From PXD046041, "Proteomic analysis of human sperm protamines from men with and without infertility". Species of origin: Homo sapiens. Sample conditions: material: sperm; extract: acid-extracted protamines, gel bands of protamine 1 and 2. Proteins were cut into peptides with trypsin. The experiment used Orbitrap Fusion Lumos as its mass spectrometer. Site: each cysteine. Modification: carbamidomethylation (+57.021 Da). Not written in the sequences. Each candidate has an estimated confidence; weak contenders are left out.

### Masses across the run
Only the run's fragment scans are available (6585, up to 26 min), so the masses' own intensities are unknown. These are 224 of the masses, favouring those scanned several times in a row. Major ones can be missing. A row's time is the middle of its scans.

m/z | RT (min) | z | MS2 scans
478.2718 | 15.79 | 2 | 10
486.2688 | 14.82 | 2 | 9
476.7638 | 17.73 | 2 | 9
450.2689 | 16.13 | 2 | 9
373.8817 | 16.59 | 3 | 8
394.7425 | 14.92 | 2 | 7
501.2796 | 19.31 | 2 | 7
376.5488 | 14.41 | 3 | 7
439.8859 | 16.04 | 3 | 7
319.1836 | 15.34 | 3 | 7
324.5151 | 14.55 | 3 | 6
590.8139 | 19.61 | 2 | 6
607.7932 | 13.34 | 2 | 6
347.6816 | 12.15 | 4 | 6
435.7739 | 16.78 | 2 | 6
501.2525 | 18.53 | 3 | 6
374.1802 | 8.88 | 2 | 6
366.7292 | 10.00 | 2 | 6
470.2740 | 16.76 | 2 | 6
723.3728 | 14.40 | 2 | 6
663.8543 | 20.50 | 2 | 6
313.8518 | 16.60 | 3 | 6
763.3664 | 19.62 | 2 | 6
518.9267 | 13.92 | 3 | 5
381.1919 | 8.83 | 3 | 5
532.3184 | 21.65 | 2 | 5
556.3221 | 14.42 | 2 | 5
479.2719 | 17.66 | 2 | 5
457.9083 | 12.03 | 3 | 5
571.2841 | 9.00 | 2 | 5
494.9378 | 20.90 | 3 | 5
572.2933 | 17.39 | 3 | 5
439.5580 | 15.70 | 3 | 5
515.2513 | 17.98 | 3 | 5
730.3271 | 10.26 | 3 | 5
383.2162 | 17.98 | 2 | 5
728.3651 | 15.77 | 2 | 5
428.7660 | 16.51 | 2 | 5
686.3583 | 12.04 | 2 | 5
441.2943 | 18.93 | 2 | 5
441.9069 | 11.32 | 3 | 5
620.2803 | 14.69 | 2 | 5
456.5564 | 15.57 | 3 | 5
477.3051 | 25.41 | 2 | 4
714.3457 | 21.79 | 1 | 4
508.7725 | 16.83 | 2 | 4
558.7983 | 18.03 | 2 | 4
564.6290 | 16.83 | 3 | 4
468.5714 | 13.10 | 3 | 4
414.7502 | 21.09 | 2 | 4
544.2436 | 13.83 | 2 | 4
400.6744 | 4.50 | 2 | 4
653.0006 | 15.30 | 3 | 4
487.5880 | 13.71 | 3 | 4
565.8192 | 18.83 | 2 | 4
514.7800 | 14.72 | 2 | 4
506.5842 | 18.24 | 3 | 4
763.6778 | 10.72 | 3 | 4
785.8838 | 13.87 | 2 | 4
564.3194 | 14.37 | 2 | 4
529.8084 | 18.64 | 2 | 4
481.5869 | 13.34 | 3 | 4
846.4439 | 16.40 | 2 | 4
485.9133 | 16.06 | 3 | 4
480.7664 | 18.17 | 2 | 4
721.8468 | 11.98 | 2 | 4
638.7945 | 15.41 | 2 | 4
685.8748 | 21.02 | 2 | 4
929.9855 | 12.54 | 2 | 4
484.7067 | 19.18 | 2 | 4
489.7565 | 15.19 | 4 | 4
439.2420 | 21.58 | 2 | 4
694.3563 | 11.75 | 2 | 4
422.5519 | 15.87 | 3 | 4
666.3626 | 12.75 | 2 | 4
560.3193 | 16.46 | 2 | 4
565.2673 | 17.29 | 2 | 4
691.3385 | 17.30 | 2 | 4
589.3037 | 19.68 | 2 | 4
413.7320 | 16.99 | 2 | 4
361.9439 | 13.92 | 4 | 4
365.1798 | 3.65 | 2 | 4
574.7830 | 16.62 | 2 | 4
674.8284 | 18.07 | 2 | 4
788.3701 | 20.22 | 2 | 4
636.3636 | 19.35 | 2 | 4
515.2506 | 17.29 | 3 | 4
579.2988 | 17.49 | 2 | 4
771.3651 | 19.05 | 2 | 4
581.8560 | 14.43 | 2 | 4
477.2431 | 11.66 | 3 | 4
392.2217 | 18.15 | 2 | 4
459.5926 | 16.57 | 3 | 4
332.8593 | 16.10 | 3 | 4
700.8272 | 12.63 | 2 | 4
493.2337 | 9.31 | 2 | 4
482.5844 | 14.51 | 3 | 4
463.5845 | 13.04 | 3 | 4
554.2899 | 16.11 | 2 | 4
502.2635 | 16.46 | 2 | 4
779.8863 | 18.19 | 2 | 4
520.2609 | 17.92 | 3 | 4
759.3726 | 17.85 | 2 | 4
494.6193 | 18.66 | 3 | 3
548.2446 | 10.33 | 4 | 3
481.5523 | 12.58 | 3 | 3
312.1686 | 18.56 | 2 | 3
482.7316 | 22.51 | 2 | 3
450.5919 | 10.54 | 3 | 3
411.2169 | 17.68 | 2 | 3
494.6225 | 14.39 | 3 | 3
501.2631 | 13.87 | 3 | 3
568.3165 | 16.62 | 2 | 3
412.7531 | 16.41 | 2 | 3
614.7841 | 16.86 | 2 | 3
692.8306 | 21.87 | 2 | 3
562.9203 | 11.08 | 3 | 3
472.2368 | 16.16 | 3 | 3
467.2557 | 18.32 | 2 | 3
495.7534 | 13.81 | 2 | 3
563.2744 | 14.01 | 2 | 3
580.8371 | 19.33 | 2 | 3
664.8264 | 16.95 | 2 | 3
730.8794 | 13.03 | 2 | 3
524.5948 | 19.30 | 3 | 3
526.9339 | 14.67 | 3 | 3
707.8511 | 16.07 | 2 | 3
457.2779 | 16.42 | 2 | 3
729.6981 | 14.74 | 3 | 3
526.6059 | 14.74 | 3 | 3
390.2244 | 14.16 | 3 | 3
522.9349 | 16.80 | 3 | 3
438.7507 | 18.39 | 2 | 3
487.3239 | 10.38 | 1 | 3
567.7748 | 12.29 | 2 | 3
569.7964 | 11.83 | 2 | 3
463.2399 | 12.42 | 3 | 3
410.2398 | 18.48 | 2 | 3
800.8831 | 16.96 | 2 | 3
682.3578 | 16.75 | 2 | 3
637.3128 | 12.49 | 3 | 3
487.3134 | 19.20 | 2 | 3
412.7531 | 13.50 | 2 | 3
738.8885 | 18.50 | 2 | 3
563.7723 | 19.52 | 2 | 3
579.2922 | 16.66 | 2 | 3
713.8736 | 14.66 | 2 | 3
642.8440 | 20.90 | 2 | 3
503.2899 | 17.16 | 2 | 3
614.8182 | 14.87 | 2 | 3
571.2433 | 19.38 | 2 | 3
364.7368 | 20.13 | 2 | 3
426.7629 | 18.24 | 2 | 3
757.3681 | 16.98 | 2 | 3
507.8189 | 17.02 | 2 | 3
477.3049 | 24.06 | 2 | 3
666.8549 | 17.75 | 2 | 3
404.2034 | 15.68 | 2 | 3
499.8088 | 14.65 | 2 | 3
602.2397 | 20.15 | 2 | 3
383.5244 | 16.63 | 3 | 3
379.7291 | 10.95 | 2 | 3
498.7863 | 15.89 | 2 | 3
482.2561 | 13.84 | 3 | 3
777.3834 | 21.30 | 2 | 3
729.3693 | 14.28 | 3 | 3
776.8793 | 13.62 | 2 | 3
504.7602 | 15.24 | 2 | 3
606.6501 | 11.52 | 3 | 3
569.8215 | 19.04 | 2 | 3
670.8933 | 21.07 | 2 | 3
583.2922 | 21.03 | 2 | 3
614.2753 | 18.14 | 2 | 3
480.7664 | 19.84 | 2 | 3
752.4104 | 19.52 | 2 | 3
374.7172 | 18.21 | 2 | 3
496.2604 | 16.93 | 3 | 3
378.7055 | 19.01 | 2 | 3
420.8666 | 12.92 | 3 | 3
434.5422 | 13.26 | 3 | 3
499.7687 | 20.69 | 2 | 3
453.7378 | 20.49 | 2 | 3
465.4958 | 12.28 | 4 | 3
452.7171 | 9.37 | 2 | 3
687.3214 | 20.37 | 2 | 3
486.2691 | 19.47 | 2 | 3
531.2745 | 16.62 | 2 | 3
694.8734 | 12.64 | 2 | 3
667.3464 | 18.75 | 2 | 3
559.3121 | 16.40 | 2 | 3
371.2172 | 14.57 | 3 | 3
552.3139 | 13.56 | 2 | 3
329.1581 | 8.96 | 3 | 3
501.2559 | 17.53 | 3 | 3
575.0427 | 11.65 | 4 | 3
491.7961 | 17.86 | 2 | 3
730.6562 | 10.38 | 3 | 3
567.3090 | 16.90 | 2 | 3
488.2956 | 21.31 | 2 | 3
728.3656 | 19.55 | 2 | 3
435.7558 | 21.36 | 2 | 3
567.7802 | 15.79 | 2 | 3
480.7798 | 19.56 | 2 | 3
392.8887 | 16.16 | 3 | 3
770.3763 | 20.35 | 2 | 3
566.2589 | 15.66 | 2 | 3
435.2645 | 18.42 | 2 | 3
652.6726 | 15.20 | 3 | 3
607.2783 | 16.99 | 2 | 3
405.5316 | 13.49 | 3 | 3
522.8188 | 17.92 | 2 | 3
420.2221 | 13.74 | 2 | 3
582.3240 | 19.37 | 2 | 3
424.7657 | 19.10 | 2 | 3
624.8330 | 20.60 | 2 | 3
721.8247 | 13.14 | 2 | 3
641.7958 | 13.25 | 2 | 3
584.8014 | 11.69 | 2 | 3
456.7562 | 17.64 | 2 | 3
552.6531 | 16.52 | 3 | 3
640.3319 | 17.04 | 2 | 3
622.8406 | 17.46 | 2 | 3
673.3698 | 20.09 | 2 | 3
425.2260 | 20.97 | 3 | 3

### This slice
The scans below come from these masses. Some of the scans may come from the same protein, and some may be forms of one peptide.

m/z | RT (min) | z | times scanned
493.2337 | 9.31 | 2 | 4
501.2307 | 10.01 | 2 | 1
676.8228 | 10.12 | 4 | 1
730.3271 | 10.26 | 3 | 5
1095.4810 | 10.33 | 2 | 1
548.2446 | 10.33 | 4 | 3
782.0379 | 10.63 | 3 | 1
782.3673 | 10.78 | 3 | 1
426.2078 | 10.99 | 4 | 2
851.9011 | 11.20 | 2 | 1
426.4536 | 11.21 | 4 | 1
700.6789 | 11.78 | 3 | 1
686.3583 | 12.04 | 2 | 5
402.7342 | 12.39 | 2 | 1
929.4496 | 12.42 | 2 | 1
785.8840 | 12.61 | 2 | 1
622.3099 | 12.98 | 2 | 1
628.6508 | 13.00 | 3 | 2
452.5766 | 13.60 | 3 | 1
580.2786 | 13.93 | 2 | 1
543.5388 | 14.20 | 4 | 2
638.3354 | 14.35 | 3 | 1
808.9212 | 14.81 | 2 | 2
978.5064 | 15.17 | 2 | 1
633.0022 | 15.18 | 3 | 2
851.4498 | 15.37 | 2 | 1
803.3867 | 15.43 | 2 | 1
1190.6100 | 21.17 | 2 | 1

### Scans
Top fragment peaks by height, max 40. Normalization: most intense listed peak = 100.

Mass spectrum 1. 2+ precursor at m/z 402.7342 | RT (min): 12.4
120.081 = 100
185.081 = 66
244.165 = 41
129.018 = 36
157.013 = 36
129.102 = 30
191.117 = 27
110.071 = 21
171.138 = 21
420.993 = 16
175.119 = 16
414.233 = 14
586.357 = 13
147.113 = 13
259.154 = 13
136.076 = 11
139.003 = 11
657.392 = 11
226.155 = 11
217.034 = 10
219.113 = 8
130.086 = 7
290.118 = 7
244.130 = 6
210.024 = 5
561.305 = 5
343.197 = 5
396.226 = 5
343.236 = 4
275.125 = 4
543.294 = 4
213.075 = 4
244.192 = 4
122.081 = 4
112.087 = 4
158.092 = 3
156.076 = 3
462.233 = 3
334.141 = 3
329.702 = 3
Call: FADKVPK [0.99]
Peak identities:
| m/z | ion |
|---|---|
| 120.081 | imm(F) |
| 129.102 | y1-H2O |
| 130.086 | y1-NH3 |
| 147.113 | y1 |
| 191.117 | a2 |
| 219.113 | b2 |
| 226.155 | y2-H2O |
| 244.165 | y2 |
| 334.141 | b3 |
| 343.197 | int(DKV) |
| 343.236 | y3 |
| 414.233 | int(ADKV) |
| 462.233 | b4 |
| 543.294 | b5-H2O |
| 561.305 | b5 |
| 586.357 | y5 |
| 657.392 | y6 |

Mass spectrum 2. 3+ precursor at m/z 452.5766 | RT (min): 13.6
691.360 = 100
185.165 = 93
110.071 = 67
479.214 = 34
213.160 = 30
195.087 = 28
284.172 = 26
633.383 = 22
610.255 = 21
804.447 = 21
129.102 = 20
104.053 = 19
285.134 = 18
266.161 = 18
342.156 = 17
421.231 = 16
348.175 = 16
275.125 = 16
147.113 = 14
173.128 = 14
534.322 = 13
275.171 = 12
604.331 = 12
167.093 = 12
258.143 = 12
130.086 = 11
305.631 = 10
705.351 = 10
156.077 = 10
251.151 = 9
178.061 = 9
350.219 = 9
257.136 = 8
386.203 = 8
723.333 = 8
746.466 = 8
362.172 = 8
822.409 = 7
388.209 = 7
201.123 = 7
Call: GHFHMIVIHHK [0.99]
Peak identities:
| m/z | ion |
|---|---|
| 104.053 | imm(M) |
| 110.071 | imm(H) |
| 129.102 | y1-H2O |
| 130.086 | y1-NH3 |
| 147.113 | y1 |
| 167.093 | a2 |
| 185.165 | int(IV-CO) |
| 195.087 | b2 |
| 213.160 | int(IV) |
| 251.151 | int(IH) |
| 266.161 | y2-H2O |
| 275.125 | int(HH) |
| 284.172 | y2 |
| 285.134 | int(HF) |
| 305.631 | b5++ |
| 342.156 | b3 |
| 350.219 | int(VIH) |
| 362.172 | b6++ |
| 388.209 | int(IHH) |
| 421.231 | y3 |
| 479.214 | b4 |
| 610.255 | b5 |
| 633.383 | y5 |
| 723.333 | b6 |
| 746.466 | y6 |
| 822.409 | b7 |

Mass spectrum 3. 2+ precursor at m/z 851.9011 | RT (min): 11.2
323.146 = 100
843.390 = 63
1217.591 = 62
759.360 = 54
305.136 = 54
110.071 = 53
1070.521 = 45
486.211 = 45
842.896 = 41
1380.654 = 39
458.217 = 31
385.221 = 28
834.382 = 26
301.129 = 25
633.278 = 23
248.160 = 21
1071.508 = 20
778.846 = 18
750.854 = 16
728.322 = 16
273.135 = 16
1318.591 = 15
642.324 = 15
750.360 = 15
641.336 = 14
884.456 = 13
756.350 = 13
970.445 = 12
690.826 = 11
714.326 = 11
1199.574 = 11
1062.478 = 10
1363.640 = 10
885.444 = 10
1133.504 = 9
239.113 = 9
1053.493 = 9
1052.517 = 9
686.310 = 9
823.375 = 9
Call: GQHYFGQ(+0.98)KDQQHTK [0.90]
Peak identities:
| m/z | ion |
|---|---|
| 110.071 | imm(H) |
| 239.113 | int(HT) |
| 248.160 | y2 |
| 273.135 | int(HY-CO) |
| 301.129 | int(HY) |
| 305.136 | b3-H2O |
| 323.146 | b3 |
| 385.221 | y3 |
| 458.217 | a4 |
| 486.211 | b4 |
| 633.278 | b5 |
| 641.336 | y5 |
| 690.826 | y11++ |
| 728.322 | b12++ |
| 750.360 | y12-H2O++ |
| 759.360 | y12++ |
| 778.846 | b13++ |
| 842.896 | precursor-H2O++ |
| 843.390 | precursor-NH3++ |
| 884.456 | y7 |
| 1052.517 | y9-H2O |
| 1053.493 | y9-NH3 |
| 1070.521 | y9 |
| 1199.574 | y10-H2O |
| 1217.591 | y10 |
| 1318.591 | b11 |
| 1380.654 | y11 |

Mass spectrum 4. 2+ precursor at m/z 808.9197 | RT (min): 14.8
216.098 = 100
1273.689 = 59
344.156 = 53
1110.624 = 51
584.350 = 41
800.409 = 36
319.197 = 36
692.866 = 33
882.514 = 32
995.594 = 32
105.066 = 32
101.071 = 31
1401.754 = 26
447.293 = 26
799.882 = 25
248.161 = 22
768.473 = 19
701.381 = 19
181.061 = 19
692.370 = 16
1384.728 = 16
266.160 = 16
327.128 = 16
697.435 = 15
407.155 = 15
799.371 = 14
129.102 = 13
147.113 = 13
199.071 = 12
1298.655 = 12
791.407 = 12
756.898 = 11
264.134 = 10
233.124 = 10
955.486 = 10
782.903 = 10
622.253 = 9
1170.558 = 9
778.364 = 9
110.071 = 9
Call: SQQYDLNALHKATK [0.99]
Peak identities:
| m/z | ion |
|---|---|
| 101.071 | imm(Q) |
| 110.071 | imm(H) |
| 129.102 | y1-H2O |
| 147.113 | y1 |
| 199.071 | b2-NH3 |
| 216.098 | b2 |
| 248.161 | y2 |
| 266.160 | int(HK) |
| 319.197 | y3 |
| 327.128 | b3-NH3 |
| 344.156 | b3 |
| 407.155 | int(QYD) |
| 447.293 | y4 |
| 584.350 | y5 |
| 622.253 | b5 |
| 692.370 | y12-H2O++ |
| 692.866 | y12-NH3++ |
| 697.435 | y6 |
| 701.381 | y12++ |
| 756.898 | y13-NH3++ |
| 768.473 | y7 |
| 800.409 | precursor-NH3++ |
| 882.514 | y8 |
| 995.594 | y9 |
| 1110.624 | y10 |
| 1170.558 | b10 |
| 1273.689 | y11 |
| 1298.655 | b11 |
| 1384.728 | y12-NH3 |
| 1401.754 | y12 |

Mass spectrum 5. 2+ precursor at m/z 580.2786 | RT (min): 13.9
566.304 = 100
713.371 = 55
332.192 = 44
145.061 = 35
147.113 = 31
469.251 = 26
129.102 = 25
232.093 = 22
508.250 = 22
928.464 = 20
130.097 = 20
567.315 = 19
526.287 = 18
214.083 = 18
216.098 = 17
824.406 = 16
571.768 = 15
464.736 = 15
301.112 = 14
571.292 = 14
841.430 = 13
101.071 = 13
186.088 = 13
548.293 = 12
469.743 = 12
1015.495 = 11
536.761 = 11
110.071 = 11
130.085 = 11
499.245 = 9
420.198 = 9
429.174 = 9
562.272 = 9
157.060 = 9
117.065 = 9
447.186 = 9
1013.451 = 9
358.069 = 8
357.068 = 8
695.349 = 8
Call: SGSSQFPHGQK [0.99]
Peak identities:
| m/z | ion |
|---|---|
| 101.071 | imm(Q) |
| 110.071 | imm(H) |
| 117.065 | a2 |
| 129.102 | y1-H2O |
| 130.085 | y1-NH3 |
| 145.061 | b2 |
| 147.113 | y1 |
| 186.088 | int(GQ) |
| 214.083 | b3-H2O |
| 216.098 | int(SQ) |
| 232.093 | b3 |
| 301.112 | b4-H2O |
| 332.192 | y3 |
| 420.198 | int(PHGQ) |
| 429.174 | b5-H2O |
| 447.186 | b5 |
| 464.736 | y8++ |
| 469.251 | y4 |
| 499.245 | y9-H2O++ |
| 508.250 | y9++ |
| 536.761 | y10++ |
| 566.304 | y5 |
| 571.768 | precursor-NH3++ |
| 713.371 | y6 |
| 824.406 | y7-NH3 |
| 841.430 | y7 |
| 928.464 | y8 |
| 1013.451 | b10 |
| 1015.495 | y9 |

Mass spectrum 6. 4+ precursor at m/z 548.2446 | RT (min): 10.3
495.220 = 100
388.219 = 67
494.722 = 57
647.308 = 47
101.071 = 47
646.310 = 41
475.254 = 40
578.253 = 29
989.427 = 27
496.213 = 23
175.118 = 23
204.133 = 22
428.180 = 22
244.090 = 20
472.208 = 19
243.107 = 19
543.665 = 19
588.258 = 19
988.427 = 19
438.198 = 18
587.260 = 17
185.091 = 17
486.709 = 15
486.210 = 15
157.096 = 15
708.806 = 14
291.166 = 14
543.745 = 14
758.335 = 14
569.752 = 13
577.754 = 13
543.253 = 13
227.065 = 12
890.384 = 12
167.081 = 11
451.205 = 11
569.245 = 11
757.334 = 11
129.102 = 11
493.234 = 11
Call: GGQAHHGTQNPSQDQGN(+0.98)SPSGK [0.85]
Peak identities:
| m/z | ion |
|---|---|
| 101.071 | imm(Q) |
| 129.102 | y1-H2O |
| 157.096 | int(PS-CO) |
| 167.081 | int(PS-H2O) |
| 185.091 | int(PS) |
| 204.133 | y2 |
| 243.107 | b3 |
| 244.090 | int(QD) |
| 291.166 | y3 |
| 388.219 | y4 |
| 428.180 | int(PSQD) |
| 451.205 | b5 |
| 475.254 | y5 |
| 486.210 | b10-NH3++ |
| 486.709 | b10-NH3++ isotope |
| 494.722 | b10++ |
| 543.253 | b11++ |
| 543.745 | precursor-H2O++++ |
| 577.754 | b12-H2O++ |
| 578.253 | b12-NH3++ |
| 588.258 | b6 |
| 647.308 | y7 |
| 757.334 | y8-H2O |
| 758.335 | y8-NH3 |
| 890.384 | y9 |
| 988.427 | b10 |

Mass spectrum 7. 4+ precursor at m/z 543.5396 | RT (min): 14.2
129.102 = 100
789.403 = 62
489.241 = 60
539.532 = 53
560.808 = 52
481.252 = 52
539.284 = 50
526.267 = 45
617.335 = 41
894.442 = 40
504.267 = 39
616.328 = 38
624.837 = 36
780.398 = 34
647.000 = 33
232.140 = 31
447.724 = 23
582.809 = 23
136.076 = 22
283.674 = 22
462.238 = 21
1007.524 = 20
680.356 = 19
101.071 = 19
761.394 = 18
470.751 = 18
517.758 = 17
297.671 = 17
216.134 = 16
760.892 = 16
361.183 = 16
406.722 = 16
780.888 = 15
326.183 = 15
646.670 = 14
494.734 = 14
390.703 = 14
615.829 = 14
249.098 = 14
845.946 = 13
Call: SKQHLGGSQQLLNYKQEGR [0.99]
Peak identities:
| m/z | ion |
|---|---|
| 101.071 | imm(Q) |
| 136.076 | imm(Y) |
| 216.134 | b2 |
| 232.140 | y2 |
| 297.671 | b5++ |
| 326.183 | b6++ |
| 361.183 | y3 |
| 390.703 | y6++ |
| 447.724 | y7++ |
| 462.238 | b9++ |
| 481.252 | b4 |
| 489.241 | y4 |
| 504.267 | y8++ |
| 517.758 | b10-NH3++ |
| 526.267 | b10++ |
| 539.284 | precursor-NH3++++ |
| 539.532 | precursor-NH3++++ isotope |
| 560.808 | y9++ |
| 582.809 | b11++ |
| 615.829 | y10-H2O++ |
| 616.328 | y10-NH3++ |
| 617.335 | y5 |
| 624.837 | y10++ |
| 680.356 | y11-NH3++ |
| 760.892 | y13++ |
| 761.394 | y13++ isotope |
| 780.398 | y6 |
| 780.888 | y14-NH3++ |
| 789.403 | y14++ |
| 845.946 | y15++ |
| 894.442 | y7 |
| 1007.524 | y8 |

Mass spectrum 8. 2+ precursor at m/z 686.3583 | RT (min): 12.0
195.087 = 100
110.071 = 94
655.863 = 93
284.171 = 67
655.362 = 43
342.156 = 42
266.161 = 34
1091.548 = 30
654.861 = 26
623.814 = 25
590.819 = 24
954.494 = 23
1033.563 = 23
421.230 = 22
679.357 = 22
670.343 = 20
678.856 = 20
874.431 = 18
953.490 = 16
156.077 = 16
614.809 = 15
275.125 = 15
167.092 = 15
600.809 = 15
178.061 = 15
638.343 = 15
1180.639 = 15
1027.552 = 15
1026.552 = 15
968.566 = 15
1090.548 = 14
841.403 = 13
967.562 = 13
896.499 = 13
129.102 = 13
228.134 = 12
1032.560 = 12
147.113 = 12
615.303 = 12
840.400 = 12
Relative to scan 2, this peptide measures about 15.99 Da heavier. Recurring here: scan 2's b2, b3, y1, y2 and y3.
Call: GHFHM(+15.99)IVIHHK [0.99]
Peak identities:
| m/z | ion |
|---|---|
| 110.071 | imm(H) |
| 129.102 | y1-H2O |
| 147.113 | y1 |
| 167.092 | a2 |
| 195.087 | b2 |
| 266.161 | y2-H2O |
| 284.171 | y2 |
| 342.156 | b3 |
| 421.230 | y3 |

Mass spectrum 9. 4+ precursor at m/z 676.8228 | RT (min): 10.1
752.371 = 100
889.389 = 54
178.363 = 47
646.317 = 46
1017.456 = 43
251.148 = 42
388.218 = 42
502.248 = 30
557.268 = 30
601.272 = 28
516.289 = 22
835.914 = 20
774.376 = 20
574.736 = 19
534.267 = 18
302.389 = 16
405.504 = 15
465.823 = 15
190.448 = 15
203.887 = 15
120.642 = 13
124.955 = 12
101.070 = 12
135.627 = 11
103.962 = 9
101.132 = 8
Call: IHHKGGQAHHGTQNPSQDQGNSPSGK [0.90]
Peak identities:
| m/z | ion |
|---|---|
| 101.070 | imm(Q) |
| 251.148 | b2 |
| 388.218 | y4 |
| 534.267 | b15+++ |
| 601.272 | y12++ |
| 646.317 | y7 |
| 752.371 | b14++ |
| 774.376 | y8 |
| 835.914 | b16-NH3++ |
| 889.389 | y9 |
| 1017.456 | y10 |

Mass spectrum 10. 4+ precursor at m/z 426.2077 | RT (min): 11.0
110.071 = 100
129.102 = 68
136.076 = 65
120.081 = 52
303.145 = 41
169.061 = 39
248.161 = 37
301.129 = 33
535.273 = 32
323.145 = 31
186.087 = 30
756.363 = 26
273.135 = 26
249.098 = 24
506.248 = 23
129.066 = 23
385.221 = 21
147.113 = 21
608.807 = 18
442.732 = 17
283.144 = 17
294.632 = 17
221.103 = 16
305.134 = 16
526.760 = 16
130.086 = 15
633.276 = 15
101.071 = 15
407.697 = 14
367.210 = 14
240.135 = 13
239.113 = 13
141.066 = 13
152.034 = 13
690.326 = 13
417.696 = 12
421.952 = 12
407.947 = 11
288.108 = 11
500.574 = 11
Compared with scan 3, the neutral mass is about 0.99 Da lighter. Shared peaks include that scan's b3, b5, y2 and y3.
Call: GQHYFGQKDQQHTK [0.99]
Peak identities:
| m/z | ion |
|---|---|
| 101.071 | imm(Q) |
| 110.071 | imm(H) |
| 120.081 | imm(F) |
| 129.102 | y1-H2O |
| 130.086 | y1-NH3 |
| 136.076 | imm(Y) |
| 147.113 | y1 |
| 169.061 | b2-NH3 |
| 186.087 | b2 |
| 221.103 | int(HT-H2O) |
| 239.113 | int(HT) |
| 248.161 | y2 |
| 273.135 | int(HY-CO) |
| 301.129 | int(HY) |
| 305.134 | b3-H2O |
| 323.145 | b3 |
| 367.210 | y3-H2O |
| 385.221 | y3 |
| 421.952 | precursor-NH3++++ |
| 442.732 | y7++ |
| 506.248 | y12+++ |
| 526.760 | y9-NH3++ |
| 535.273 | y9++ |
| 608.807 | y10++ |
| 633.276 | b5 |
| 756.363 | y6 |

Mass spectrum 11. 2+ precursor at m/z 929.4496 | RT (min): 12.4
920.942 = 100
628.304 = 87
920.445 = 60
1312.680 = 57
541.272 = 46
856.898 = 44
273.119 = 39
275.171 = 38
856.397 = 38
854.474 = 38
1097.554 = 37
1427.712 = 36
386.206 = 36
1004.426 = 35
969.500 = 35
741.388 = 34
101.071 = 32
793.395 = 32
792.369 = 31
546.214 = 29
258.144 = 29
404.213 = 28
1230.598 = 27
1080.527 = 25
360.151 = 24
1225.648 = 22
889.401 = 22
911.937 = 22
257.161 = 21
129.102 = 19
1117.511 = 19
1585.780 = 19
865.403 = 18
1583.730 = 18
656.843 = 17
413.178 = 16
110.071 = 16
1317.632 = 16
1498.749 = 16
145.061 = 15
Call: SGQSADSKQDLLSHEQK [0.99]
Peak identities:
| m/z | ion |
|---|---|
| 101.071 | imm(Q) |
| 110.071 | imm(H) |
| 129.102 | y1-H2O |
| 145.061 | b2 |
| 257.161 | y2-H2O |
| 258.144 | y2-NH3 |
| 273.119 | b3 |
| 275.171 | y2 |
| 360.151 | b4 |
| 386.206 | y3-H2O |
| 404.213 | y3 |
| 413.178 | b5-H2O |
| 541.272 | y4 |
| 546.214 | b6 |
| 628.304 | y5 |
| 656.843 | y11++ |
| 741.388 | y6 |
| 792.369 | b15++ |
| 793.395 | y14++ |
| 854.474 | y7 |
| 856.397 | b16++ |
| 856.898 | b16++ isotope |
| 889.401 | b9 |
| 920.445 | precursor-H2O++ |
| 920.942 | precursor-NH3++ |
| 969.500 | y8 |
| 1004.426 | b10 |
| 1080.527 | y9-NH3 |
| 1097.554 | y9 |
| 1117.511 | b11 |
| 1225.648 | y10 |
| 1230.598 | b12 |
| 1312.680 | y11 |
| 1317.632 | b13 |
| 1427.712 | y12 |
| 1498.749 | y13 |
| 1583.730 | b15 |
| 1585.780 | y14 |

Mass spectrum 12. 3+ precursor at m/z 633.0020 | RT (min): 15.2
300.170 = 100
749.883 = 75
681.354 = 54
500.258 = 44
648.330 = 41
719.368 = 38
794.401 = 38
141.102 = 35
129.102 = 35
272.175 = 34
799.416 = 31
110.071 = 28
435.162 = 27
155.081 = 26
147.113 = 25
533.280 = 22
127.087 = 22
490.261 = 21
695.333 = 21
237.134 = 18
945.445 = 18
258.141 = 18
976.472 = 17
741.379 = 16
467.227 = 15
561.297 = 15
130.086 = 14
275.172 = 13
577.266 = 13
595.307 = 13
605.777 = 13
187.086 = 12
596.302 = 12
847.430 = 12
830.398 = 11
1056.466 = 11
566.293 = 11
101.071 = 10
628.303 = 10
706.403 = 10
Call: LWVHGLSKEQASASGAQK [0.99]
Peak identities:
| m/z | ion |
|---|---|
| 101.071 | imm(Q) |
| 110.071 | imm(H) |
| 129.102 | y1-H2O |
| 130.086 | y1-NH3 |
| 147.113 | y1 |
| 237.134 | int(VH) |
| 258.141 | y2-NH3 |
| 272.175 | a2 |
| 275.172 | y2 |
| 300.170 | b2 |
| 490.261 | y5 |
| 500.258 | y15+++ |
| 533.280 | y16+++ |
| 561.297 | y6 |
| 595.307 | y17+++ |
| 596.302 | y12++ |
| 648.330 | y7 |
| 681.354 | y14++ |
| 706.403 | b6 |
| 719.368 | y8 |
| 749.883 | y15++ |
| 799.416 | y16++ |
| 830.398 | y9-NH3 |
| 847.430 | y9 |
| 976.472 | y10 |

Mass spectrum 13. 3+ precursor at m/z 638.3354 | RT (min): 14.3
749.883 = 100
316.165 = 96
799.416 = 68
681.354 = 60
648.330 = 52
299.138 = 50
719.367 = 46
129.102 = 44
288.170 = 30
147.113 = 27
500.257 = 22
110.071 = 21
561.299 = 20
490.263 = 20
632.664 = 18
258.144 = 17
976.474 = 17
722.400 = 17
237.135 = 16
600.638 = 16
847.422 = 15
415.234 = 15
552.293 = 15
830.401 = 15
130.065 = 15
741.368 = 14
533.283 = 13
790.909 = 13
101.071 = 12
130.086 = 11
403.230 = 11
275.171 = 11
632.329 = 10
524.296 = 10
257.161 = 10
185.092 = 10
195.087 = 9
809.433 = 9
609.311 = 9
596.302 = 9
Against scan 12, the neutral mass is about 16.00 Da heavier. The peaks in common include that scan's y9, y10, y12++, y14++, y15++, y15+++, y16++ and y16+++. Shifted by that mass, divided by the ion's charge: scan 12's b2 to 316.165, b6 to 722.400, y17+++ to 600.638.
Call: LW(+15.99)VHGLSKEQASASGAQK [0.75]
Peak identities:
| m/z | ion |
|---|---|
| 101.071 | imm(Q) |
| 110.071 | imm(H) |
| 129.102 | y1-H2O |
| 130.086 | y1-NH3 |
| 147.113 | y1 |
| 195.087 | int(HG) |
| 237.135 | int(VH) |
| 257.161 | y2-H2O |
| 258.144 | y2-NH3 |
| 275.171 | y2 |
| 288.170 | a2 |
| 316.165 | b2 |
| 403.230 | y4 |
| 415.234 | b3 |
| 490.263 | y5 |
| 500.257 | y15+++ |
| 524.296 | a4 |
| 533.283 | y16+++ |
| 552.293 | b4 |
| 561.299 | y6 |
| 596.302 | y12++ |
| 600.638 | y17+++ |
| 609.311 | b5 |
| 632.329 | precursor-H2O+++ |
| 632.664 | precursor-NH3+++ |
| 648.330 | y7 |
| 681.354 | y14++ |
| 719.367 | y8 |
| 722.400 | b6 |
| 741.368 | y15-NH3++ |
| 749.883 | y15++ |
| 790.909 | y16-NH3++ |
| 799.416 | y16++ |
| 809.433 | b7 |
| 830.401 | y9-NH3 |
| 847.422 | y9 |
| 976.474 | y10 |

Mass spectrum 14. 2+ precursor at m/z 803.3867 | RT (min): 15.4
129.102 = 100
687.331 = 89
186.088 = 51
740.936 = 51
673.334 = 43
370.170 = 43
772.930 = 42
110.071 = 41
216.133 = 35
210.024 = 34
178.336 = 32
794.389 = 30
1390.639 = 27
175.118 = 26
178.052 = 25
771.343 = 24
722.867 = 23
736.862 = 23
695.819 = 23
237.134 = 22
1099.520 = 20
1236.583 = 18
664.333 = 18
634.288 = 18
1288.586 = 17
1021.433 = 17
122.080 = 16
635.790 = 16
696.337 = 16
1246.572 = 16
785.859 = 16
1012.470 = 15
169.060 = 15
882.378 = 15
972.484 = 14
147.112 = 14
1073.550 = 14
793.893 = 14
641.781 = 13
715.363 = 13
Call: SKGSFSIQHTYHVD [0.99]
Peak identities:
| m/z | ion |
|---|---|
| 110.071 | imm(H) |
| 216.133 | b2 |
| 237.134 | int(HV) |
| 370.170 | y3 |
| 634.288 | y5 |
| 687.331 | b12++ |
| 695.819 | y12++ |
| 736.862 | b13++ |
| 771.343 | y6 |
| 794.389 | precursor-H2O++ |
| 882.378 | y7-NH3 |
| 972.484 | b9 |
| 1012.470 | y8 |
| 1073.550 | b10 |
| 1099.520 | y9 |
| 1236.583 | b11 |
| 1246.572 | y10 |
| 1390.639 | y12 |

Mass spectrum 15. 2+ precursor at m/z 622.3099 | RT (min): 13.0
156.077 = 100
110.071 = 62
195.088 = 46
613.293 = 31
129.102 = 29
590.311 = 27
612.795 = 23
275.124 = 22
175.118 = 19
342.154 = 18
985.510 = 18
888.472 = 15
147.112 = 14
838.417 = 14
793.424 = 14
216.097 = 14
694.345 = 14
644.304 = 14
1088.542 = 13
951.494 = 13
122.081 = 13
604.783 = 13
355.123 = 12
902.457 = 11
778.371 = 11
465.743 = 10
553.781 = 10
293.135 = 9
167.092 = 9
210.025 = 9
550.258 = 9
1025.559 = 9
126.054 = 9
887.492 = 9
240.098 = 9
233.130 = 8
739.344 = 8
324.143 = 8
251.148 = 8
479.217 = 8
Relative to scan 8, the neutral mass is about 128.10 Da lighter. Recurring here: scan 8's b2 and b3. Shifted by that mass: that scan's y2 to 156.077 (y1 here), y3 to 293.135 (y2 here).
Call: GHFHM(+15.99)IVIHH [0.98]
Peak identities:
| m/z | ion |
|---|---|
| 110.071 | imm(H) |
| 156.077 | y1 |
| 167.092 | a2 |
| 195.088 | b2 |
| 251.148 | int(IH) |
| 275.124 | y2-H2O |
| 293.135 | y2 |
| 324.143 | b3-H2O |
| 342.154 | b3 |
| 479.217 | b4 |
| 590.311 | precursor-CH4SO++ |
| 739.344 | b6 |
| 838.417 | b7 |
| 887.492 | b8-CH4SO |
| 902.457 | y7 |
| 951.494 | b8 |
| 1088.542 | b9 |

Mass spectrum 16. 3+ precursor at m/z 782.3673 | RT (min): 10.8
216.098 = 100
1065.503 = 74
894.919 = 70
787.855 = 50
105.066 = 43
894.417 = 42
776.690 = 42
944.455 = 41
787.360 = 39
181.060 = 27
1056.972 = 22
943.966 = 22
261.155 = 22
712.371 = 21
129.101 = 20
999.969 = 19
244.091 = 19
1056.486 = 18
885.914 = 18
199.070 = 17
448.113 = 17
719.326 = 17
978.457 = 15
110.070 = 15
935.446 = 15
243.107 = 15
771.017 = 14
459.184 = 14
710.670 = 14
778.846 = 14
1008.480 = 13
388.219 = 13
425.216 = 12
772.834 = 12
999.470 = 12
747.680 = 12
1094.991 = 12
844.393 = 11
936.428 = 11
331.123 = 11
Call: SQNQVTIHSQ(+0.98)DQEHGHKENK [0.30] / SQNQVTIHSQDQ(+0.98)EHGHKENK [0.30] / SQN(+0.98)QVTIHSQDQEHGHKENK [0.25] / SQNQ(+0.98)VTIHSQDQEHGHKENK [0.15]
Peak identities for the first candidate:
| m/z | ion |
|---|---|
| 110.070 | imm(H) |
| 129.101 | y1-H2O |
| 199.070 | b2-NH3 |
| 216.098 | b2 |
| 243.107 | int(QN) |
| 244.091 | int(DQ) |
| 261.155 | y2 |
| 425.216 | y7++ |
| 710.670 | y18+++ |
| 712.371 | y6 |
| 719.326 | y12++ |
| 776.690 | precursor-NH3+++ |
| 778.846 | y13-H2O++ |
| 787.855 | y13++ |
| 844.393 | y14++ |
| 885.914 | y15-H2O++ |
| 894.919 | y15++ |
| 935.446 | y16-H2O++ |
| 944.455 | y16++ |
| 978.457 | y8 |
| 999.470 | y17-H2O++ |
| 999.969 | y17-NH3++ |
| 1008.480 | y17++ |
| 1056.486 | y18-H2O++ |
| 1056.972 | y18-NH3++ |
| 1065.503 | y18++ |

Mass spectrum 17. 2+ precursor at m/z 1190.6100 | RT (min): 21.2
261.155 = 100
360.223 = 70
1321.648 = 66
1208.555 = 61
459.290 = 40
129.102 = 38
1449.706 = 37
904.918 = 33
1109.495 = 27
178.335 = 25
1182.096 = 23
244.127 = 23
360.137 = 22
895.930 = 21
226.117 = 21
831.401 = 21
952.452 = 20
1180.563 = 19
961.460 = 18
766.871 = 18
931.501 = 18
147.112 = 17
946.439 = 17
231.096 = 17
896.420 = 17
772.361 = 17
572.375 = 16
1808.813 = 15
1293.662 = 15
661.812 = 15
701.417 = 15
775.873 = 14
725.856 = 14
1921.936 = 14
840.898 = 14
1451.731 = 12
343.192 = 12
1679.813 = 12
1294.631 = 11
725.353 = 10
Call: GRTQGGSQSSYVLQTEELVVNK [0.99]
Peak identities:
| m/z | ion |
|---|---|
| 129.102 | y1-H2O |
| 147.112 | y1 |
| 231.096 | int(TE) |
| 244.127 | y2-NH3 |
| 261.155 | y2 |
| 343.192 | y3-NH3 |
| 360.137 | int(TEE) |
| 360.223 | y3 |
| 459.290 | y4 |
| 572.375 | y5 |
| 701.417 | y6 |
| 725.353 | b14++ |
| 725.856 | b14++ isotope |
| 766.871 | b15-H2O++ |
| 772.361 | b8 |
| 775.873 | b15++ |
| 831.401 | b16-H2O++ |
| 895.930 | b17-H2O++ |
| 896.420 | b17-NH3++ |
| 904.918 | b17++ |
| 931.501 | y8 |
| 946.439 | b10 |
| 952.452 | b18-H2O++ |
| 961.460 | b18++ |
| 1109.495 | b11 |
| 1180.563 | a12 |
| 1182.096 | precursor-NH3++ |
| 1208.555 | b12 |
| 1321.648 | b13 |
| 1449.706 | b14 |
| 1679.813 | b16 |
| 1808.813 | b17 |
| 1921.936 | b18 |

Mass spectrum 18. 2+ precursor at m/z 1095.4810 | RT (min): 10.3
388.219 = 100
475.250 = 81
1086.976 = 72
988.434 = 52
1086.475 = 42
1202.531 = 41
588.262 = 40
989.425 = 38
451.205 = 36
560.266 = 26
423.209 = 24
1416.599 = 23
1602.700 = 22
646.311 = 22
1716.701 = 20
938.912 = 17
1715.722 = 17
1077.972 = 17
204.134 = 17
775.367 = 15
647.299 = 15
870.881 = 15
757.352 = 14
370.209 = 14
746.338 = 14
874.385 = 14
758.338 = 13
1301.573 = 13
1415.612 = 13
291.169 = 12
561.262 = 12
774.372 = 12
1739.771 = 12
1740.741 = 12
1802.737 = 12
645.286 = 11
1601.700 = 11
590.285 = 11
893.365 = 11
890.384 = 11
Same neutral mass as scan 6, in a different charge state and at about the same time. Shared peaks include scan 6's b6, b10, y2, y3, y4, y5, y7 and y9.
Call: GGQAHHGTQNPSQDQGN(+0.98)SPSGK [0.99]
Peak identities:
| m/z | ion |
|---|---|
| 204.134 | y2 |
| 291.169 | y3 |
| 370.209 | y4-H2O |
| 388.219 | y4 |
| 423.209 | a5 |
| 451.205 | b5 |
| 475.250 | y5 |
| 560.266 | a6 |
| 588.262 | b6 |
| 590.285 | y6 |
| 645.286 | b7 |
| 647.299 | y7 |
| 746.338 | b8 |
| 757.352 | y8-H2O |
| 758.338 | y8-NH3 |
| 775.367 | y8 |
| 874.385 | b9 |
| 890.384 | y9 |
| 893.365 | b18-NH3++ |
| 938.912 | y18++ |
| 988.434 | b10 |
| 1086.475 | precursor-H2O++ |
| 1086.976 | precursor-NH3++ |
| 1202.531 | y12 |
| 1415.612 | b14 |
| 1602.700 | y16 |
| 1715.722 | b17 |
| 1739.771 | y17 |
| 1802.737 | b18 |

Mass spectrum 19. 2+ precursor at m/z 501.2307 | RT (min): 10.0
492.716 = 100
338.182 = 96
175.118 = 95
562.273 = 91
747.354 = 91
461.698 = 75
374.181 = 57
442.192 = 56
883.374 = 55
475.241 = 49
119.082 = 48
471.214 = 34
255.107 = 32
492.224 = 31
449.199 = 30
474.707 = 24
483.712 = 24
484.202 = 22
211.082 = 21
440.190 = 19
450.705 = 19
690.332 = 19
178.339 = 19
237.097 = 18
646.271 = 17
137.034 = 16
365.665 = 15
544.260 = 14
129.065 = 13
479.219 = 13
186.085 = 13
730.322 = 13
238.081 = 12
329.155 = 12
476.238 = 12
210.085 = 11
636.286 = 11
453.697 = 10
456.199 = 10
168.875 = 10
Call: TH(+15.99)GQSHYR [0.90]
Peak identities:
| m/z | ion |
|---|---|
| 175.118 | y1 |
| 186.085 | int(GQ) |
| 211.082 | int(H(+15.99)G) |
| 237.097 | b2-H2O |
| 255.107 | b2 |
| 338.182 | y2 |
| 365.665 | y6-NH3++ |
| 374.181 | y6++ |
| 440.190 | b4 |
| 442.192 | y7-NH3++ |
| 450.705 | y7++ |
| 475.241 | y3 |
| 492.224 | precursor-H2O++ |
| 492.716 | precursor-NH3++ |
| 544.260 | y4-H2O |
| 562.273 | y4 |
| 646.271 | b6-H2O |
| 690.332 | y5 |
| 730.322 | y6-NH3 |
| 747.354 | y6 |
| 883.374 | y7-NH3 |

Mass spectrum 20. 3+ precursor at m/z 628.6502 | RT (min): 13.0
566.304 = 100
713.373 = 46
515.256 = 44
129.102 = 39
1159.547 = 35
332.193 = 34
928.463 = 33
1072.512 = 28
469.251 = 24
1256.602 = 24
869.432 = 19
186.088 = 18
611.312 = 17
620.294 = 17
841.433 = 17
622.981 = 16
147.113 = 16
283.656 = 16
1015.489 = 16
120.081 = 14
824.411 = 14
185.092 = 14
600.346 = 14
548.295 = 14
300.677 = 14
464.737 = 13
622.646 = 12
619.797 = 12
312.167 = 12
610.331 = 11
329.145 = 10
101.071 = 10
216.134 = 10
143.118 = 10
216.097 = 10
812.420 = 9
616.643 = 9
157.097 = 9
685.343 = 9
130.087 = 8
Compared with scan 5, the neutral mass is about 724.39 Da heavier. Recurring here: that scan's y3, y4, y5, y6, y7, y8, y8++ and y9.
Call: GGSKGQLPSGSSQFPHGQK [0.99]
Peak identities:
| m/z | ion |
|---|---|
| 101.071 | imm(Q) |
| 120.081 | imm(F) |
| 129.102 | y1-H2O |
| 130.087 | y1-NH3 |
| 147.113 | y1 |
| 157.097 | int(PS-CO) |
| 185.092 | int(PS) |
| 186.088 | int(GQ) |
| 216.097 | int(SQ) |
| 216.134 | int(SK) |
| 283.656 | y5++ |
| 312.167 | b4-H2O |
| 329.145 | int(PSGS) |
| 332.193 | y3 |
| 464.737 | y8++ |
| 469.251 | y4 |
| 515.256 | b6 |
| 566.304 | y5 |
| 610.331 | b7-H2O |
| 611.312 | b7-NH3 |
| 619.797 | y12-H2O++ |
| 620.294 | y12-NH3++ |
| 622.646 | precursor-H2O+++ |
| 622.981 | precursor-H2O+++ isotope |
| 685.343 | y13++ |
| 713.373 | y6 |
| 812.420 | b9 |
| 824.411 | y7-NH3 |
| 841.433 | y7 |
| 928.463 | y8 |
| 1015.489 | y9 |
| 1072.512 | y10 |
| 1159.547 | y11 |
| 1256.602 | y12 |

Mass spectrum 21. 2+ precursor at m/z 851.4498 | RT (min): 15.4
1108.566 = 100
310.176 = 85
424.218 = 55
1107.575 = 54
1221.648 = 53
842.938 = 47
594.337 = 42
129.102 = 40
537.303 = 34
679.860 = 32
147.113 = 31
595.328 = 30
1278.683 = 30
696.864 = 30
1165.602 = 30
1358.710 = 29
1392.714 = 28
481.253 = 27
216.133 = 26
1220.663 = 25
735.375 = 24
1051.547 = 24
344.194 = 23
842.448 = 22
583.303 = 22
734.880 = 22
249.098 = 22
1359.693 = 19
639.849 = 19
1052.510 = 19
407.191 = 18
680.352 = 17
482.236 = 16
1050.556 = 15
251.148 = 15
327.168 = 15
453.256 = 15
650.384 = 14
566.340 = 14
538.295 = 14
Call: SKQHLGGSQ(+0.98)QLLNYK [0.50] / SKQHLGGSQQ(+0.98)LLNYK [0.45]
Peak identities for the first candidate:
| m/z | ion |
|---|---|
| 129.102 | y1-H2O |
| 147.113 | y1 |
| 216.133 | b2 |
| 251.148 | int(HL) |
| 310.176 | y2 |
| 327.168 | b3-NH3 |
| 344.194 | b3 |
| 407.191 | y3-NH3 |
| 424.218 | y3 |
| 453.256 | a4 |
| 481.253 | b4 |
| 537.303 | y4 |
| 566.340 | a5 |
| 583.303 | b11++ |
| 594.337 | b5 |
| 639.849 | b12++ |
| 650.384 | y5 |
| 679.860 | y12++ |
| 696.864 | b13++ |
| 734.880 | y13-H2O++ |
| 735.375 | y13-NH3++ |
| 842.448 | precursor-H2O++ |
| 842.938 | precursor-NH3++ |
| 1051.547 | y9 |
| 1052.510 | b10 |
| 1108.566 | y10 |
| 1165.602 | b11 |
| 1221.648 | y11 |
| 1278.683 | b12 |
| 1358.710 | y12 |
| 1392.714 | b13 |

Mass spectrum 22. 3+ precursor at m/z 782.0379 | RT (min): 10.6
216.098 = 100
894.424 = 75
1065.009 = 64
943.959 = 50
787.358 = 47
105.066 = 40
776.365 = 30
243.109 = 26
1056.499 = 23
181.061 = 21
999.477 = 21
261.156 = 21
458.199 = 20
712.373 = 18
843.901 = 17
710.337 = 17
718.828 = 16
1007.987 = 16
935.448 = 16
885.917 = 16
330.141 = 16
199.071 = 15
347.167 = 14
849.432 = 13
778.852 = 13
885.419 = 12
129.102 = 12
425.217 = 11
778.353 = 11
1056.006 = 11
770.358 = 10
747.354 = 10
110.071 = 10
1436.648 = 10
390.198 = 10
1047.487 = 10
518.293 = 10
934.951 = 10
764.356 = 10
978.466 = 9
Call: SQNQVTIHSQDQEHGHKENK [0.99]
Peak identities:
| m/z | ion |
|---|---|
| 110.071 | imm(H) |
| 129.102 | y1-H2O |
| 199.071 | b2-NH3 |
| 216.098 | b2 |
| 243.109 | int(QN) |
| 261.156 | y2 |
| 330.141 | b3 |
| 390.198 | y3 |
| 425.217 | y7++ |
| 458.199 | b4 |
| 518.293 | y4 |
| 710.337 | y18+++ |
| 712.373 | y6 |
| 718.828 | y12++ |
| 776.365 | precursor-NH3+++ |
| 778.353 | y13-H2O++ |
| 778.852 | y13-NH3++ |
| 787.358 | y13++ |
| 843.901 | y14++ |
| 849.432 | y7 |
| 885.419 | y15-H2O++ |
| 885.917 | y15-NH3++ |
| 894.424 | y15++ |
| 934.951 | y16-H2O++ |
| 935.448 | y16-NH3++ |
| 943.959 | y16++ |
| 978.466 | y8 |
| 999.477 | y17-NH3++ |
| 1007.987 | y17++ |
| 1056.006 | y18-H2O++ |
| 1056.499 | y18-NH3++ |
| 1065.009 | y18++ |
| 1436.648 | y12 |

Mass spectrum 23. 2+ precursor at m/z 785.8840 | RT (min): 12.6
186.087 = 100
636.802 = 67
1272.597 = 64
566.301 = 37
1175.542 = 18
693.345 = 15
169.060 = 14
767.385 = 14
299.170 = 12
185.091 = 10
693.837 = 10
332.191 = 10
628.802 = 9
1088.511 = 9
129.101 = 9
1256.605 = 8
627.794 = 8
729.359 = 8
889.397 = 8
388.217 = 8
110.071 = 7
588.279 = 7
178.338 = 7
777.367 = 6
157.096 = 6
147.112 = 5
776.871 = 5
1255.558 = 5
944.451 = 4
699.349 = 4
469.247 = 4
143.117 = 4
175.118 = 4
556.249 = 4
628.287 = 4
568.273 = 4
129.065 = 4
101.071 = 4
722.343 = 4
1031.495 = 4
Call: no confident match

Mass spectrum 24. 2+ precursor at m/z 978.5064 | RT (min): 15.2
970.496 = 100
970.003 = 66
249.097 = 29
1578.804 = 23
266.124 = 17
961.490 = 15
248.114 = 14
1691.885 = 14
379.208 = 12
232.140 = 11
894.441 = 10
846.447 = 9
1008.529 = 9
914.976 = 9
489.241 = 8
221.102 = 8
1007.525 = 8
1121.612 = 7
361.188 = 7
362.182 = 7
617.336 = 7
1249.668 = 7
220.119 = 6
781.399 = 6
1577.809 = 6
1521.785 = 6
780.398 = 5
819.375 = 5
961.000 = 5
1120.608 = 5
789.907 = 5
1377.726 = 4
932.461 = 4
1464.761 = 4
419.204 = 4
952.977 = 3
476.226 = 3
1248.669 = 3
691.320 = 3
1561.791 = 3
Compared with scan 7, the neutral mass is about 215.13 Da lighter. Shared peaks include that scan's y2, y4, y5, y6, y7 and y8. Shifted by that mass: scan 7's b4 to 266.124 (b2 here).
Call: QHLGGSQQLLNYKQEGR [0.99]
Peak identities:
| m/z | ion |
|---|---|
| 232.140 | y2 |
| 248.114 | b2-H2O |
| 249.097 | b2-NH3 |
| 266.124 | b2 |
| 362.182 | b3-NH3 |
| 379.208 | b3 |
| 419.204 | b4-NH3 |
| 476.226 | b5-NH3 |
| 489.241 | y4 |
| 617.336 | y5 |
| 691.320 | b7-NH3 |
| 780.398 | y6 |
| 789.907 | b14-NH3++ |
| 819.375 | b8-NH3 |
| 894.441 | y7 |
| 932.461 | b9-NH3 |
| 1007.525 | y8 |
| 1008.529 | y8 isotope |
| 1120.608 | y9 |
| 1248.669 | y10 |
| 1577.809 | y14 |
| 1578.804 | b14-NH3 |

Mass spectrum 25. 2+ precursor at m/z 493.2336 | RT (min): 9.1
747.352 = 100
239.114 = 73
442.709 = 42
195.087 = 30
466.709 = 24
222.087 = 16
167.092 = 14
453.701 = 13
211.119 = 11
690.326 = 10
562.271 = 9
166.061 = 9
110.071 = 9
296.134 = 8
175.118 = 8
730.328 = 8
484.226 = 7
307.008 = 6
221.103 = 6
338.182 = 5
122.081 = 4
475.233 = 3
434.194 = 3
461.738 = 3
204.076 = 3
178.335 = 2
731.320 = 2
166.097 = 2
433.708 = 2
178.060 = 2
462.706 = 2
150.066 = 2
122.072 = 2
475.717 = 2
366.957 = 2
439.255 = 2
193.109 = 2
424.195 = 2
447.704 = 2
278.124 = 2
Relative to scan 19, the neutral mass is about 15.99 Da lighter. Shared peaks include scan 19's y1, y2, y4, y5 and y6. Shifted by that mass, divided by the ion's charge: scan 19's b2 to 239.114, b4 to 424.195, y7++ to 442.709.
Call: THGQSHYR [0.99]
Peak identities:
| m/z | ion |
|---|---|
| 110.071 | imm(H) |
| 167.092 | int(HG-CO) |
| 175.118 | y1 |
| 195.087 | int(HG) |
| 211.119 | a2 |
| 221.103 | b2-H2O |
| 239.114 | b2 |
| 278.124 | b3-H2O |
| 296.134 | b3 |
| 338.182 | y2 |
| 424.195 | b4 |
| 433.708 | y7-H2O++ |
| 434.194 | y7-NH3++ |
| 442.709 | y7++ |
| 484.226 | precursor-H2O++ |
| 562.271 | y4 |
| 690.326 | y5 |
| 730.328 | y6-NH3 |
| 747.352 | y6 |

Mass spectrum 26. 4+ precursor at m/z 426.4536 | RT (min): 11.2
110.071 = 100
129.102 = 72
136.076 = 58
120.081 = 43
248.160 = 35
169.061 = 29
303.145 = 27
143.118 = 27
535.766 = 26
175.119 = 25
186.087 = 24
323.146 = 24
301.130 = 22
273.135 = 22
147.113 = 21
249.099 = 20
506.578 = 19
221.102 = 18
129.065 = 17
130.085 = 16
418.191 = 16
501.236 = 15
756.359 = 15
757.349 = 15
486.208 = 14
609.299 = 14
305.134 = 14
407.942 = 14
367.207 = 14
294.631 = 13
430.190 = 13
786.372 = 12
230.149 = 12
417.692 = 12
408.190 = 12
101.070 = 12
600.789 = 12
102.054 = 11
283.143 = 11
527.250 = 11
Call: GQHYFGQKDQ(+0.98)QHTK [0.40] / GQHYFGQKDQQ(+0.98)HTK [0.35] / GQHYFGQ(+0.98)KDQQHTK [0.20]
Peak identities for the first candidate:
| m/z | ion |
|---|---|
| 101.070 | imm(Q) |
| 110.071 | imm(H) |
| 120.081 | imm(F) |
| 129.102 | y1-H2O |
| 130.085 | y1-NH3 |
| 136.076 | imm(Y) |
| 147.113 | y1 |
| 169.061 | b2-NH3 |
| 186.087 | b2 |
| 230.149 | y2-H2O |
| 248.160 | y2 |
| 273.135 | int(HY-CO) |
| 301.130 | int(HY) |
| 305.134 | b3-H2O |
| 323.146 | b3 |
| 367.207 | y3-H2O |
| 486.208 | b4 |
| 506.578 | y12+++ |
| 527.250 | y9-NH3++ |
| 535.766 | y9++ |
| 600.789 | y10-NH3++ |
| 609.299 | y10++ |
| 757.349 | y6 |

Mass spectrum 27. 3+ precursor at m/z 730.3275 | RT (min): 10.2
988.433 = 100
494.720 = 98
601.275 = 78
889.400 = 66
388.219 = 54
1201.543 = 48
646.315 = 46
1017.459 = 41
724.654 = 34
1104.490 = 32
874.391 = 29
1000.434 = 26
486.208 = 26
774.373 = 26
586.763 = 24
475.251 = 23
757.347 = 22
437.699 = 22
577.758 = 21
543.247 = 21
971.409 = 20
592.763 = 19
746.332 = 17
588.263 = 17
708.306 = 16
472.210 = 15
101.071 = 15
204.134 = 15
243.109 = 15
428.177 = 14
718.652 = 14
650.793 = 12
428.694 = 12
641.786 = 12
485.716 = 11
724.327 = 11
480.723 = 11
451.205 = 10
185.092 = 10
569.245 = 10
Against scan 18, this peptide measures about 0.99 Da lighter. Recurring here: scan 18's b5, b6, b8, b9, b10, y2, y4 and y5. Shifted by that mass: that scan's y7 to 646.315, y8 to 774.373, y9 to 889.400, y12 to 1201.543.
Call: GGQAHHGTQNPSQDQGNSPSGK [0.99]
Peak identities:
| m/z | ion |
|---|---|
| 101.071 | imm(Q) |
| 185.092 | int(PS) |
| 204.134 | y2 |
| 243.109 | b3 |
| 388.219 | y4 |
| 428.177 | int(PSQD) |
| 428.694 | b9-H2O++ |
| 437.699 | b9++ |
| 451.205 | b5 |
| 475.251 | y5 |
| 485.716 | b10-H2O++ |
| 486.208 | b10-NH3++ |
| 494.720 | b10++ |
| 543.247 | b11++ |
| 577.758 | b12-H2O++ |
| 586.763 | b12++ |
| 588.263 | b6 |
| 592.763 | y12-NH3++ |
| 601.275 | y12++ |
| 641.786 | b13-H2O++ |
| 646.315 | y7 |
| 650.793 | b13++ |
| 708.306 | b14++ |
| 724.327 | precursor-H2O+++ |
| 724.654 | precursor-NH3+++ |
| 746.332 | b8 |
| 757.347 | y8-NH3 |
| 774.373 | y8 |
| 874.391 | b9 |
| 889.400 | y9 |
| 971.409 | b10-NH3 |
| 988.433 | b10 |
| 1000.434 | y10-NH3 |
| 1017.459 | y10 |
| 1104.490 | y11 |
| 1201.543 | y12 |

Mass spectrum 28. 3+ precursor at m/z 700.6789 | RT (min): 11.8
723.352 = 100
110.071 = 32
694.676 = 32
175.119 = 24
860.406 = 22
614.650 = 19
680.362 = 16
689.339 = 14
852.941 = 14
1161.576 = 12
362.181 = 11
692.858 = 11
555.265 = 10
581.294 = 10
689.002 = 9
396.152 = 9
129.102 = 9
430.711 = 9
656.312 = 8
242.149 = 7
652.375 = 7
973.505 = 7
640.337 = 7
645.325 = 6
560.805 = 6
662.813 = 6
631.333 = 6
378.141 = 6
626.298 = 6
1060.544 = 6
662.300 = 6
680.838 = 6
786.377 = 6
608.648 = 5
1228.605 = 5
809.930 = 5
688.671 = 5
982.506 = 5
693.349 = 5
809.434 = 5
Call: EEHSSKLQTSLHPAHQDR [0.99]
Peak identities:
| m/z | ion |
|---|---|
| 110.071 | imm(H) |
| 175.119 | y1 |
| 242.149 | int(LQ) |
| 362.181 | y6++ |
| 378.141 | b3-H2O |
| 396.152 | b3 |
| 430.711 | y7++ |
| 555.265 | y4 |
| 581.294 | y10++ |
| 614.650 | y16+++ |
| 626.298 | y5 |
| 645.325 | y11++ |
| 680.838 | b12-NH3++ |
| 689.339 | b12++ |
| 692.858 | y12-H2O++ |
| 693.349 | y12-NH3++ |
| 694.676 | precursor-H2O+++ |
| 723.352 | y6 |
| 809.434 | y14++ |
| 809.930 | y14++ isotope |
| 852.941 | y15++ |
| 860.406 | y7 |
| 973.505 | y8 |
| 1060.544 | y9 |
| 1161.576 | y10 |

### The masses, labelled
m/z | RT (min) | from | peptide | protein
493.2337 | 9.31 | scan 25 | THGQSHYR | PRM2
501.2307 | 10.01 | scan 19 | TH(+15.99)GQSHYR | PRM2
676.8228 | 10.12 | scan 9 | IHHKGGQAHHGTQNPSQDQGNSPSGK | SEMG2
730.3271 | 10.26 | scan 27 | GGQAHHGTQNPSQDQGNSPSGK | SEMG2
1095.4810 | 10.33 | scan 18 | GGQAHHGTQNPSQDQGN(+0.98)SPSGK | SEMG2
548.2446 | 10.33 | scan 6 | GGQAHHGTQNPSQDQGN(+0.98)SPSGK | SEMG2
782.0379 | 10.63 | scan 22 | SQNQVTIHSQDQEHGHKENK | SEMG2
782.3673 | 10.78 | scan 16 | SQNQVTIHSQ(+0.98)DQEHGHKENK (site uncertain) | SEMG2
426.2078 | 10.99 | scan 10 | GQHYFGQKDQQHTK | SEMG2
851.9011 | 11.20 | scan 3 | GQHYFGQ(+0.98)KDQQHTK | SEMG2
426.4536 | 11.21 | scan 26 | GQHYFGQKDQ(+0.98)QHTK (site uncertain) | SEMG2
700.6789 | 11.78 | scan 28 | EEHSSKLQTSLHPAHQDR | SEMG2
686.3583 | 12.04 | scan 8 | GHFHM(+15.99)IVIHHK | SEMG2
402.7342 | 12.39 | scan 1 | FADKVPK | PPIA
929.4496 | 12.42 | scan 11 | SGQSADSKQDLLSHEQK | SEMG2
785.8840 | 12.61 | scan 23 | no label | -
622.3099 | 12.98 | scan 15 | GHFHM(+15.99)IVIHH | SEMG2
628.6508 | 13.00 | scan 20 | GGSKGQLPSGSSQFPHGQK | SEMG2
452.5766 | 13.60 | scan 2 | GHFHMIVIHHK | SEMG2
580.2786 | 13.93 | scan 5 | SGSSQFPHGQK | SEMG2
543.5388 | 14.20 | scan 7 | SKQHLGGSQQLLNYKQEGR | SEMG2
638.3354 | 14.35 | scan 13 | LW(+15.99)VHGLSKEQASASGAQK (uncertain) | SEMG2, if the peptide is right
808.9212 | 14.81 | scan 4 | SQQYDLNALHKATK | SEMG2
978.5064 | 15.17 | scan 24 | QHLGGSQQLLNYKQEGR | SEMG2
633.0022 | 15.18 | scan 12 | LWVHGLSKEQASASGAQK | SEMG2
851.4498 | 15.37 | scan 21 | SKQHLGGSQ(+0.98)QLLNYK (site uncertain) | SEMG2
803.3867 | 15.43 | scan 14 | SKGSFSIQHTYHVD | SEMG2
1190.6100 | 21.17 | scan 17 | GRTQGGSQSSYVLQTEELVVNK | SEMG2

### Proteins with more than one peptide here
- Scans 2, 3, 4, 5, 6, 7, 8, 9, 10, 11, 12, 14, 15, 16, 17, 18, 20, 21, 22, 24, 26, 27 and 28: 17 peptides of Semenogelin-2 (SEMG2, Q02383). These scans cover residues 26-72, 82-114, 121-153, 166-205, 228-245, 326-345 and 527-543 of its 582 residues. Scan 13 may belong here too.